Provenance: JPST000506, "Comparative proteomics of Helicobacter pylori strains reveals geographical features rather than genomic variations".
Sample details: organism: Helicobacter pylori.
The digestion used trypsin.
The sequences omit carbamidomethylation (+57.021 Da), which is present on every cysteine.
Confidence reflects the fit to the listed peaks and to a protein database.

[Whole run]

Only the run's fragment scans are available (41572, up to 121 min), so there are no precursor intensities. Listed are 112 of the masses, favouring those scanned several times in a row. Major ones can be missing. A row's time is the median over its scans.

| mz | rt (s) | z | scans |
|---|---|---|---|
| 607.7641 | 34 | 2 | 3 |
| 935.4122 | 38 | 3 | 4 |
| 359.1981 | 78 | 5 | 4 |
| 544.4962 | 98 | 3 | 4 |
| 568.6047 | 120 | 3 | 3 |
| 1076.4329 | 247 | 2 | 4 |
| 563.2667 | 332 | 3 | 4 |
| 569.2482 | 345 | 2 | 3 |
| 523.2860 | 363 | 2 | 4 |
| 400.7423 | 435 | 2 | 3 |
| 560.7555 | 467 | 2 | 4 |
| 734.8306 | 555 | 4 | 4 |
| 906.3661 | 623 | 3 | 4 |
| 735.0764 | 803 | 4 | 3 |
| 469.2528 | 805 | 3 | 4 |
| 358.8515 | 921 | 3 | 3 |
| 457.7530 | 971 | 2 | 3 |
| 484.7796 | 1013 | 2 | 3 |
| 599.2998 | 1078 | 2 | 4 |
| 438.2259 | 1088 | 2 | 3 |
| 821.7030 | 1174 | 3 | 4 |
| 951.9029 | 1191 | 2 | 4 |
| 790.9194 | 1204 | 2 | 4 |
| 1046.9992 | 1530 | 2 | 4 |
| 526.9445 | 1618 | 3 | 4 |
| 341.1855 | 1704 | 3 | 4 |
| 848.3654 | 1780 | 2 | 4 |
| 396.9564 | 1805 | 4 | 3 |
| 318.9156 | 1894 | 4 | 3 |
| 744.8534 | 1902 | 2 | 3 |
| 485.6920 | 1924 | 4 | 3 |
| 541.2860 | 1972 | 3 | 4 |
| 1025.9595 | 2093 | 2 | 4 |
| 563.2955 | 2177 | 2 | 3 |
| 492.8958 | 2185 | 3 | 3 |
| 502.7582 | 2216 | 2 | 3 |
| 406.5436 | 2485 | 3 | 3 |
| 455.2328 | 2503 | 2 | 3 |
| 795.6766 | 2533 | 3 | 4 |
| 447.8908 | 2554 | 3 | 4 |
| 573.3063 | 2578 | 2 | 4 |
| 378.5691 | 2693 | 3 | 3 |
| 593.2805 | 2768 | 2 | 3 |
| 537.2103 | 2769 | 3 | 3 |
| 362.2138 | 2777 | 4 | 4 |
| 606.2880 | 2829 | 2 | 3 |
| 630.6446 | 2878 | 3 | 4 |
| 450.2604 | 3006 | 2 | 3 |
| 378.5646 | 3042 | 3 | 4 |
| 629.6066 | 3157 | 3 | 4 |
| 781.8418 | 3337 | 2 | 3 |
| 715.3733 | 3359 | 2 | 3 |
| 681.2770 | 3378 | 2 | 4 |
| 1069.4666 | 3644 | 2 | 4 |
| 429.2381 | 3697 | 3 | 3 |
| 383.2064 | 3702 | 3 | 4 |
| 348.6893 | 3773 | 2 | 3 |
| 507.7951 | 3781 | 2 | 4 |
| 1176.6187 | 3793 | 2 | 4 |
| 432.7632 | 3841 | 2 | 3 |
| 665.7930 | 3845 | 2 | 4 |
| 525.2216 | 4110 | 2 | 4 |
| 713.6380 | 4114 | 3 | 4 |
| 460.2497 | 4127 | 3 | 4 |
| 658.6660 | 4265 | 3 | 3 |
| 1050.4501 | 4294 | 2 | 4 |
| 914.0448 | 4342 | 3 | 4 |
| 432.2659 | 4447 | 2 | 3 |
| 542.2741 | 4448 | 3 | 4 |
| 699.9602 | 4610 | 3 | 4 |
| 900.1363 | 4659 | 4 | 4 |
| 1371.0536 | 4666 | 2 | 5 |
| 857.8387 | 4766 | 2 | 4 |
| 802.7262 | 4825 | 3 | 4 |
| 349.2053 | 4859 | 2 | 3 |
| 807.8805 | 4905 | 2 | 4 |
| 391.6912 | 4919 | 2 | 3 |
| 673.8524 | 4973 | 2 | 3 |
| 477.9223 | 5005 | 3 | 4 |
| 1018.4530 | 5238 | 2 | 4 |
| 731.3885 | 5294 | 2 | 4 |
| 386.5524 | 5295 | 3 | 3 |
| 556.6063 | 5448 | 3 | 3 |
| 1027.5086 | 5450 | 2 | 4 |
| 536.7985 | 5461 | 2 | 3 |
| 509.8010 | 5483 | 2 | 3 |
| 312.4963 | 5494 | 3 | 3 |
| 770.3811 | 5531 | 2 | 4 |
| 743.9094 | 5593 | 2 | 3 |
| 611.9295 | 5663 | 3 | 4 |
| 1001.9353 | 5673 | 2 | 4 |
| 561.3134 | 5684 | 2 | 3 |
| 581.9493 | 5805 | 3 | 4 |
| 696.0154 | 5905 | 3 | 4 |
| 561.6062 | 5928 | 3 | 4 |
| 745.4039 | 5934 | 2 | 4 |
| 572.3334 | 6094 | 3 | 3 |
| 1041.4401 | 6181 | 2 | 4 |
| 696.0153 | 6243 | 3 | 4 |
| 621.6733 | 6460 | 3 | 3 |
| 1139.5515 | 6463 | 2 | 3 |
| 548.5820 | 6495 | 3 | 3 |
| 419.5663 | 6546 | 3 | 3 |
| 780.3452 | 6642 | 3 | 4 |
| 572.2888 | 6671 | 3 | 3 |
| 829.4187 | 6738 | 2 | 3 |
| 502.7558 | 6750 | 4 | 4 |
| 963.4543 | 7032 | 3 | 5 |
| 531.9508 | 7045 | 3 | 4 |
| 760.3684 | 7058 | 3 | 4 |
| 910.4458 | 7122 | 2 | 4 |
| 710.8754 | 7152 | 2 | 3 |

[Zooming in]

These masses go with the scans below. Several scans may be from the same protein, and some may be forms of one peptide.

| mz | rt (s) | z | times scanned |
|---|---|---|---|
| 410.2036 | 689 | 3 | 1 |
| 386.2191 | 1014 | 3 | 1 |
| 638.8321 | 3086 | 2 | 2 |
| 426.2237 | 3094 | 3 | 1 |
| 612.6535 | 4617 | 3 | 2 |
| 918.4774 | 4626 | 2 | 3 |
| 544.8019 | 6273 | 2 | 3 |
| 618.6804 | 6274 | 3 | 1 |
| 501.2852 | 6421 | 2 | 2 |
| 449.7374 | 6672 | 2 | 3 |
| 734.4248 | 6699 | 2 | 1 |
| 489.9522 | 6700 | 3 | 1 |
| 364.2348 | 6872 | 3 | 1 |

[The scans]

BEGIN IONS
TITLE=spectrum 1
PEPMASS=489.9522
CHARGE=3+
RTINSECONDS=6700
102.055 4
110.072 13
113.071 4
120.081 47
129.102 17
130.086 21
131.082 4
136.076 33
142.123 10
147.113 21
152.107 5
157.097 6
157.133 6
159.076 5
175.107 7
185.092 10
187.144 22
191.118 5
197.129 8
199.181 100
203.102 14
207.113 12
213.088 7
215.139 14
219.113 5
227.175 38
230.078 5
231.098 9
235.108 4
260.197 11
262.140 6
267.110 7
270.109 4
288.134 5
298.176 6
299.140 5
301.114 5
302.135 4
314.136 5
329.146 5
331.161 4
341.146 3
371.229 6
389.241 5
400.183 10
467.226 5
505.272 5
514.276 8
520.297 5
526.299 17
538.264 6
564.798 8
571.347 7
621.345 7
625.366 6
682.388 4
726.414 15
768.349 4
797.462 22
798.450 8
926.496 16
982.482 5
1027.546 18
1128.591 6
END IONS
ID: LLLTTEATVHEIK - secure
Protein: Chaperonin GroEL (groEL, P42383)
Labelled peaks:
102.06	imm. E
110.07	imm. H
129.10	y1-H2O+
130.09	y1-NH3+
147.11	y1+
175.11	int. TT-CO
185.09	int. TT-H2O
187.14	int. LT-CO
197.13	int. LT-H2O
199.18	a2+
203.10	int. TT
213.09	int. TE-H2O
215.14	int. LT
227.18	b2+
231.10	int. TE
260.20	y2+
267.11	int. HE
302.14	int. TEA
371.23	y3-H2O+
389.24	y3+
467.23	int. TVHE
505.27	y9-H2O++
514.28	y9++
526.30	y4+
564.80	y10++
621.35	y11++
625.37	y5+
726.41	y6+
797.46	y7+
926.50	y8+
1027.55	y9+
1128.59	y10+

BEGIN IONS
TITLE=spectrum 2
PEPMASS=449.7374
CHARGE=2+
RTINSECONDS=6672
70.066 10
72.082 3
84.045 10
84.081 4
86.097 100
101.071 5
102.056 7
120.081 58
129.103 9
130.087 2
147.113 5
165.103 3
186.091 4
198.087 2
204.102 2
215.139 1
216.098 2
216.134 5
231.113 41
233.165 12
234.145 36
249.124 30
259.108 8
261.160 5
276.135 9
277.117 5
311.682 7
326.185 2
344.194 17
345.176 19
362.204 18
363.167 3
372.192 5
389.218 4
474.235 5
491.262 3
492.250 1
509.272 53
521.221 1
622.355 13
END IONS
ID: EFLFQSK - secure
Protein: Uncharacterized protein (BB406_06015, A0A1V3AR19)
Labelled peaks:
84.05	imm. E-H2O
84.08	imm. K-NH3
86.10	imm. L/I
101.07	imm. Q
102.06	a1+
120.08	imm. F
129.10	y1-H2O+
130.09	y1-NH3+
147.11	y1+
198.09	int. QS-H2O
216.10	int. QS
216.13	y2-H2O+
233.17	int. FL-CO
234.15	y2+
249.12	a2+
259.11	b2-H2O+
261.16	int. FL
276.14	int. FQ
277.12	b2+
311.68	y5++
344.19	y3-H2O+
345.18	y3-NH3+
362.20	y3+
363.17	int. FQS
372.19	b3-H2O+
389.22	int. LFQ
491.26	y4-H2O+
492.25	y4-NH3+
509.27	y4+
622.36	y5+

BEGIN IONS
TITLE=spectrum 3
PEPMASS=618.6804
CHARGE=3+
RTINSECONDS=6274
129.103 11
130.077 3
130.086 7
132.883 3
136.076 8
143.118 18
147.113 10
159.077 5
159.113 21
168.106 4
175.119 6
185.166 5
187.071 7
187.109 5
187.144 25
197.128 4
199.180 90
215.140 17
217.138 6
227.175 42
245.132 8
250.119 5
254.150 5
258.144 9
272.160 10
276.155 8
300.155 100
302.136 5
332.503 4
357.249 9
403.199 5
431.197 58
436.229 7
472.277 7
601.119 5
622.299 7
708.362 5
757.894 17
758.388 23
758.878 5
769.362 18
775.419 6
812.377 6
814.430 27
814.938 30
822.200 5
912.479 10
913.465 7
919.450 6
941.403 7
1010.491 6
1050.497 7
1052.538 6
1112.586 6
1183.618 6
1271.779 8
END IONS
Against scan 1, this peptide measures about 386.18 Da heavier. Recurring here: scan 1's b2+ and y1+. Moved by the same mass, divided by the ion's charge: scan 1's y3+ to 775.42 (y6+ here), y4+ to 912.48 (y7+ here), y6+ to 1112.59 (y9+ here), y10++ to 757.89 (y13++ here), y11++ to 814.43 (y14++ here).
ID: LLLTTEATVHEIKEEK - secure
Protein: Chaperonin GroEL (groEL, P42383)
Labelled peaks:
129.10	y1-H2O+
130.09	y1-NH3+
147.11	y1+
199.18	a2+
227.18	b2+
254.15	int. ATV-H2O
258.14	y2-H2O+
272.16	int. ATV
276.16	y2+
302.14	int. TEA
757.89	y13++
758.39	y6-NH3+
775.42	y6+
814.43	y14++
814.94	y14++ isotope
912.48	y7+
1112.59	y9+

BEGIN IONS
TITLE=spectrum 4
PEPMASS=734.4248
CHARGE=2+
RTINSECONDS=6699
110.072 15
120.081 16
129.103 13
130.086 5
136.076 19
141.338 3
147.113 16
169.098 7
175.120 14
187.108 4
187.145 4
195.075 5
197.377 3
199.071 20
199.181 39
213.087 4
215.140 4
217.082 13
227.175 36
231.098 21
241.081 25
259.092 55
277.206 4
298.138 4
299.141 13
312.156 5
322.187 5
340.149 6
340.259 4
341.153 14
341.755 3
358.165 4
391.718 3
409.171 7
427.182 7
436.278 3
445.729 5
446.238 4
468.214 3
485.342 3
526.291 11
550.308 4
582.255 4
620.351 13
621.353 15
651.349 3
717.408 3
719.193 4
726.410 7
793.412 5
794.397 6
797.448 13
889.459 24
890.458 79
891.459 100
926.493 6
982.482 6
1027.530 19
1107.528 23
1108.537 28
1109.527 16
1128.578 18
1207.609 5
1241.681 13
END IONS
Same neutral mass as scan 1, at another charge and at about the same time. Shared peaks include that scan's y1+, y4+, y6+, y7+, y8+, y9+, y10+ and y11++.
ID: LLLTTEATVHEIK - secure
Protein: Chaperonin GroEL (groEL, P42383)
Labelled peaks:
110.07	imm. H
129.10	y1-H2O+
130.09	y1-NH3+
147.11	y1+
199.18	a2+
227.18	b2+
340.26	b3+
526.29	y4+
621.35	y11++
726.41	y6+
797.45	y7+
926.49	y8+
1027.53	y9+
1128.58	y10+
1241.68	y11+

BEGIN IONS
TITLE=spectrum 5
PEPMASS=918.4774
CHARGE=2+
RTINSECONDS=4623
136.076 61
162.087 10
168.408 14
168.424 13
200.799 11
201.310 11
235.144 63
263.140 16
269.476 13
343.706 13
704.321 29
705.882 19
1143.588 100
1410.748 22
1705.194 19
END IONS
ID: VYYPGLPTHPNHELAK - uncertain
Protein: Cystathionine gamma-synthase (BB451_00905, A0AB73RRE6), if the peptide is right
Labelled peaks:
136.08	imm. Y
235.14	a2+
263.14	b2+
705.88	y13++
1143.59	y10+
1410.75	y13+

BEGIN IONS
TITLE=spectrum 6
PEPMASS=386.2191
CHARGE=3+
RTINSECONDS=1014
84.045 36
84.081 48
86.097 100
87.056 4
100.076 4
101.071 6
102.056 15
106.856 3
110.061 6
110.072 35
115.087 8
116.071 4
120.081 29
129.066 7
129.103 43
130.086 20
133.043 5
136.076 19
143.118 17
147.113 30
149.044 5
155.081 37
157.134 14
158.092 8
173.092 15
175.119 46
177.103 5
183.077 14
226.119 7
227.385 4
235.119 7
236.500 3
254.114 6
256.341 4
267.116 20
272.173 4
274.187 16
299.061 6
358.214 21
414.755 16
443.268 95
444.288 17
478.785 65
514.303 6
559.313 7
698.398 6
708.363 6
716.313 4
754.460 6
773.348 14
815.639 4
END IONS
ID: EAAGIRDGLVR - secure
Protein: Cystathionine gamma-synthase (BB451_00905, A0AB73RRE6)
Labelled peaks:
84.05	imm. E-H2O
86.10	imm. L/I
101.07	int. AG-CO
102.06	a1+
129.07	int. AG
158.09	y1-NH3+
173.09	a2+
175.12	y1+
183.08	b2-H2O+
254.11	b3-H2O+
274.19	y2+
358.21	y6++
414.76	y7++
443.27	y8++
444.29	y4+
478.79	y9++
514.30	y10++
559.31	y5+
698.40	y6-NH3+

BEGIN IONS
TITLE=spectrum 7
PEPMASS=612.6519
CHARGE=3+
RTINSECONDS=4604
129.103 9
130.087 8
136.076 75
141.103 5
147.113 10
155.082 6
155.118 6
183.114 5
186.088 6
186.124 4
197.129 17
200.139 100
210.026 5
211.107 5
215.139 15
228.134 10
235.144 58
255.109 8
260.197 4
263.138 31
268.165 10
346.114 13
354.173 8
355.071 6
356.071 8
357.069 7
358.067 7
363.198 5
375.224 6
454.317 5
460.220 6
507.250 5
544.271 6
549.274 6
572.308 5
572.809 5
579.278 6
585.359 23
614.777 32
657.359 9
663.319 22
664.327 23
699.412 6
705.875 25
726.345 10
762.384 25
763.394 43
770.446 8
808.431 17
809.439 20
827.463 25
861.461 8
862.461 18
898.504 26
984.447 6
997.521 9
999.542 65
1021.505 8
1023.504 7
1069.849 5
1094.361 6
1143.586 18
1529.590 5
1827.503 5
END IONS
ID: VYYPGLPTHPNHELAK - probable
Protein: Cystathionine gamma-synthase (BB451_00905, A0AB73RRE6)
Labelled peaks:
129.10	y1-H2O+
130.09	y1-NH3+
136.08	imm. Y
147.11	y1+
200.14	y2-H2O+
235.14	a2+
263.14	b2+
268.17	int. PGL
572.31	y10++
572.81	y10++ isotope
657.36	y12++
705.88	y13++
808.43	y7+
1143.59	y10+

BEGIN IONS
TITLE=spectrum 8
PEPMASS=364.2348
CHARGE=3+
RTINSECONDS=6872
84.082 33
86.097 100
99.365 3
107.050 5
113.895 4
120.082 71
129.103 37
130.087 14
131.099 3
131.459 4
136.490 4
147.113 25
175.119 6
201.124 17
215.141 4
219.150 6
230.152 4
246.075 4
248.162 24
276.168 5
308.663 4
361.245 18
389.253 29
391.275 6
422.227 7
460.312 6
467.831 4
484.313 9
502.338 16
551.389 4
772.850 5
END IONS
ID: KEIIFVITK - probable
Protein: a variant or close relative of Uncharacterized protein (BB406_06015, A0A1V3AR19)
Labelled peaks:
84.08	imm. K-NH3
86.10	imm. L/I
120.08	imm. F
129.10	y1-H2O+
130.09	y1-NH3+
147.11	y1+
215.14	int. IT
230.15	a2+
248.16	y2+
361.25	y3+
460.31	y4+
484.31	b4+

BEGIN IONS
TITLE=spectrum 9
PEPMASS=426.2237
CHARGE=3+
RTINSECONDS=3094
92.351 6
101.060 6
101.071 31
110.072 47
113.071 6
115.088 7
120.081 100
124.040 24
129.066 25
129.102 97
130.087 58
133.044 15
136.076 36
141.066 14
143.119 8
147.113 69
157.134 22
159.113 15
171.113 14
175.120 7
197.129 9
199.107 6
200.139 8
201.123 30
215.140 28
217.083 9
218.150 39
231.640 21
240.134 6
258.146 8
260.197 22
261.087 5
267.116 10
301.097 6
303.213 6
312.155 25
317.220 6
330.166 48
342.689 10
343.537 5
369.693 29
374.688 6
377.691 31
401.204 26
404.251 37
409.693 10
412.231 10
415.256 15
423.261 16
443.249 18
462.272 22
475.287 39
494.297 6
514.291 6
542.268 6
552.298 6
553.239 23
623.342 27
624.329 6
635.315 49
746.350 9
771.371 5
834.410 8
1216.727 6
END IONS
ID: ITDLAQCASVAK - secure
Protein: a variant or close relative of Cystathionine gamma-synthase (BB451_00905, A0AB73RRE6)
Labelled peaks:
101.07	imm. Q
129.10	y1-H2O+
130.09	y1-NH3+
133.04	imm. C(cam)
147.11	y1+
159.11	y3++
197.13	b2-H2O+
200.14	y2-H2O+
201.12	y2-NH3+
215.14	b2+
218.15	y2+
240.13	int. ASV-H2O
258.15	int. ASV
312.16	b3-H2O+
317.22	y3+
330.17	b3+
401.20	int. TDLA
404.25	y4+
415.26	a4+
443.25	b4+
475.29	y5+
514.29	b5+
624.33	b6-H2O+
635.32	y6+
746.35	y7-NH3+
834.41	y8+

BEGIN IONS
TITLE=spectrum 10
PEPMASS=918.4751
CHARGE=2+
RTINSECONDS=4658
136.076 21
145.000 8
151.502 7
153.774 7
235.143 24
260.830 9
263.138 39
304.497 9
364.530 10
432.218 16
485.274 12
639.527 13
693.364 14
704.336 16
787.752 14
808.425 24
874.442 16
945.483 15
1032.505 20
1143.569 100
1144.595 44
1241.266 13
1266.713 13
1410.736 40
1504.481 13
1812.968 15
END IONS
Same neutral mass as scan 7, at another charge. Recurring here: scan 7's b2+, y7+ and y10+.
ID: VYYPGLPTHPNHELAK - probable
Protein: Cystathionine gamma-synthase (BB451_00905, A0AB73RRE6)
Labelled peaks:
136.08	imm. Y
235.14	a2+
263.14	b2+
693.36	b6+
808.43	y7+
945.48	y8+
1143.57	y10+
1410.74	y13+

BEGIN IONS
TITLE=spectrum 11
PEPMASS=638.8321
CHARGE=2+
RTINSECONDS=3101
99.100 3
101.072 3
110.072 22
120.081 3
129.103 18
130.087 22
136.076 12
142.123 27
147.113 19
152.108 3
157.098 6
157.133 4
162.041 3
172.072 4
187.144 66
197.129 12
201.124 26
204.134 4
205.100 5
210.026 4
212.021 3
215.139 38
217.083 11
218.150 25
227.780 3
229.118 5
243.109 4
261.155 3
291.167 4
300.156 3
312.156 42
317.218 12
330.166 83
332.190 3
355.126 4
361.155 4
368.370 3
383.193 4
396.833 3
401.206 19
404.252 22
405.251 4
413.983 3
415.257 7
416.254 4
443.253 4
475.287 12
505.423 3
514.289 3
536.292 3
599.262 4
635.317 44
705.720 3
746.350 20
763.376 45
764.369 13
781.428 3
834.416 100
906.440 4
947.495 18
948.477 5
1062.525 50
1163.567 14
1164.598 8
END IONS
Same neutral mass as scan 9, at another charge and at about the same time. Shared peaks include scan 9's b5+, y1+, y2+, y3+, y4+, y5+, y6+ and y8+.
ID: ITDLAQCASVAK - secure
Protein: a variant or close relative of Cystathionine gamma-synthase (BB451_00905, A0AB73RRE6)
Labelled peaks:
101.07	imm. Q
129.10	y1-H2O+
130.09	y1-NH3+
147.11	y1+
187.14	a2+
197.13	b2-H2O+
201.12	y2-NH3+
215.14	b2+
217.08	int. TD
218.15	y2+
229.12	int. DL
300.16	int. DLA
312.16	b3-H2O+
317.22	y3+
330.17	b3+
401.21	int. TDLA
404.25	y4+
415.26	a4+
443.25	b4+
475.29	y5+
514.29	b5+
635.32	y6+
746.35	y7-NH3+
763.38	y7+
834.42	y8+
947.50	y9+
1062.53	y10+
1163.57	y11+

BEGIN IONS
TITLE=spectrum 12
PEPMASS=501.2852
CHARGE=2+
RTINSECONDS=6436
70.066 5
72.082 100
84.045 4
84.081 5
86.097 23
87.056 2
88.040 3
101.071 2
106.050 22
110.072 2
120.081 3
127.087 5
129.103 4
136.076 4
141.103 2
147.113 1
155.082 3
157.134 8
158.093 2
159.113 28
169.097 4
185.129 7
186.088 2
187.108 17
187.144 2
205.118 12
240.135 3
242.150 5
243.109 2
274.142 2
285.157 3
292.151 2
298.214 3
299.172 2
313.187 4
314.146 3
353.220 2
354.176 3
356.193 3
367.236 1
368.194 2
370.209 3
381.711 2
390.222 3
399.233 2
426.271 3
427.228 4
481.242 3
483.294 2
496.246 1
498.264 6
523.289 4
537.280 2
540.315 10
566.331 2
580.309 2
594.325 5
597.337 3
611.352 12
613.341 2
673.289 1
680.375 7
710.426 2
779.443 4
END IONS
ID: IALQNAVSVS - secure
Protein: Chaperonin GroEL (groEL, P42383)
Labelled peaks:
72.08	imm. V
84.05	imm. Q-NH3
86.10	imm. L/I
87.06	imm. N
88.04	y1-H2O+
101.07	imm. Q
106.05	y1+
157.13	a2+
158.09	int. NA-CO
185.13	b2+
186.09	int. NA
187.11	y2-H2O+
205.12	y2+
242.15	int. LQ
243.11	int. QN
274.14	y3-H2O+
285.16	int. NAV
292.15	y3+
298.21	b3+
313.19	int. ALQ
314.15	int. QNA
356.19	int. LQN
426.27	b4+
427.23	int. ALQN
523.29	b5-NH3+
540.32	b5+
594.33	b6-NH3+
611.35	b6+
710.43	b7+
779.44	b8-H2O+

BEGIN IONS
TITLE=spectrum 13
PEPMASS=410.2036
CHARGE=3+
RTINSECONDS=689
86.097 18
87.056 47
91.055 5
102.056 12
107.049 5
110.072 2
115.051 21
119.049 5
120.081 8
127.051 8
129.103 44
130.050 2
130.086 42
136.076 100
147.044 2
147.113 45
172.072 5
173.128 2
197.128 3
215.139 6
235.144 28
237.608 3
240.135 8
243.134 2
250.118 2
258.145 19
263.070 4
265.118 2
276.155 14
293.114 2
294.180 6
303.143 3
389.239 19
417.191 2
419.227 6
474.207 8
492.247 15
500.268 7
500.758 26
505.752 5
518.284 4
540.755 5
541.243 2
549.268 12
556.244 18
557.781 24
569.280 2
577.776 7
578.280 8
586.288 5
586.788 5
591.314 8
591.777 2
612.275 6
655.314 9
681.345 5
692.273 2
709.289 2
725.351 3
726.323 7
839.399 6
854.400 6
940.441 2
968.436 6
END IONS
ID: GGNYRYELEK - secure
Protein: Uncharacterized protein (BB406_06015, A0A1V3AR19)
Labelled peaks:
86.10	imm. L/I
87.06	a2+
102.06	imm. E
115.05	b2+
129.10	y1-H2O+
130.09	y1-NH3+
136.08	imm. Y
147.11	y1+
172.07	int. GN
215.14	int. EL-CO
243.13	int. EL
258.15	y2-H2O+
265.12	int. YE-CO
276.16	y2+
293.11	int. YE
389.24	y3+
419.23	y6++
492.25	y7-NH3++
500.27	y4-H2O+
500.76	y7++
518.28	y4+
549.27	y8-NH3++
557.78	y8++
577.78	y9-NH3++
578.28	y9-NH3++ isotope
586.29	y9++
586.79	y9++ isotope
612.28	int. YRYE
681.35	y5+

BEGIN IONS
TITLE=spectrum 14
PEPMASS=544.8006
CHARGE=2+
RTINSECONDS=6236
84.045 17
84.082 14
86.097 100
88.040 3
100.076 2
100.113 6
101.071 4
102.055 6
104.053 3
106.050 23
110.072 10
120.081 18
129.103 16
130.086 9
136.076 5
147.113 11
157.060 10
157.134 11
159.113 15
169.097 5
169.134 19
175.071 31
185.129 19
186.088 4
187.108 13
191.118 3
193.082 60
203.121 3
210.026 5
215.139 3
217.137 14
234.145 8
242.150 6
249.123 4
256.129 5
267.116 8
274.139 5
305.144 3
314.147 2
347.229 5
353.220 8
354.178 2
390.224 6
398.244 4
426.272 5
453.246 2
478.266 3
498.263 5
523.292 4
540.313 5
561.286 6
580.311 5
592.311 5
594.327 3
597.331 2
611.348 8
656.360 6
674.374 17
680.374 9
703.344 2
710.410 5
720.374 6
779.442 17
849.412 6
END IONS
Compared with scan 12, the neutral mass is about 87.03 Da heavier. The peaks in common include scan 12's b2+, b4+, b5+, b6+, b7+ and y1+.
ID: IALQNAVSVSS - secure
Protein: Chaperonin GroEL (groEL, P42383)
Labelled peaks:
84.05	imm. Q-NH3
86.10	imm. L/I
88.04	y1-H2O+
101.07	imm. Q
106.05	y1+
157.13	a2+
159.11	int. VS-CO
169.10	int. VS-H2O
175.07	y2-H2O+
185.13	b2+
186.09	int. NA
187.11	int. VS
193.08	y2+
242.15	int. LQ
274.14	y3-H2O+
314.15	int. QNA
426.27	b4+
523.29	b5-NH3+
540.31	b5+
594.33	b6-NH3+
611.35	b6+
710.41	b7+
779.44	b8-H2O+

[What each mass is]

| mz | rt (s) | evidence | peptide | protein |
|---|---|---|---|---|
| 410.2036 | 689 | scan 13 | GGNYRYELEK | Uncharacterized protein (A0A1V3AR19) |
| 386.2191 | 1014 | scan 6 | EAAGIRDGLVR | Cystathionine gamma-synthase (A0AB73RRE6) |
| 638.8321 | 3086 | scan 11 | ITDLAQCASVAK | a variant or close relative of Cystathionine gamma-synthase (A0AB73RRE6) |
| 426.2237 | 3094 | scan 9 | ITDLAQCASVAK | a variant or close relative of Cystathionine gamma-synthase (A0AB73RRE6) |
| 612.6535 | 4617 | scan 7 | VYYPGLPTHPNHELAK | Cystathionine gamma-synthase (A0AB73RRE6) |
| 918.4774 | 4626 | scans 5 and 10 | VYYPGLPTHPNHELAK | Cystathionine gamma-synthase (A0AB73RRE6) |
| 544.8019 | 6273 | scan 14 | IALQNAVSVSS | groEL |
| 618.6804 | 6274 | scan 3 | LLLTTEATVHEIKEEK | groEL |
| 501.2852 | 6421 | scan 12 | IALQNAVSVS | groEL |
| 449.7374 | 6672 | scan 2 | EFLFQSK | Uncharacterized protein (A0A1V3AR19) |
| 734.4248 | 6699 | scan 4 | LLLTTEATVHEIK | groEL |
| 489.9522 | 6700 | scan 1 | LLLTTEATVHEIK | groEL |
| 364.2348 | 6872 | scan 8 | KEIIFVITK | a variant or close relative of Uncharacterized protein (A0A1V3AR19) |

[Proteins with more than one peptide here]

- Scans 1, 3, 4, 12 and 14: 4 peptides of Chaperonin GroEL (groEL, P42383). These scans cover residues 499-525 of its 546 residues.
- Scans 2, 8 and 13: 3 peptides of Uncharacterized protein (BB406_06015, A0A1V3AR19) or of its close relatives.
- Scans 6, 7, 9, 10 and 11: 3 peptides of Cystathionine gamma-synthase (BB451_00905, A0AB73RRE6) or of its close relatives. Scan 5 may belong here too.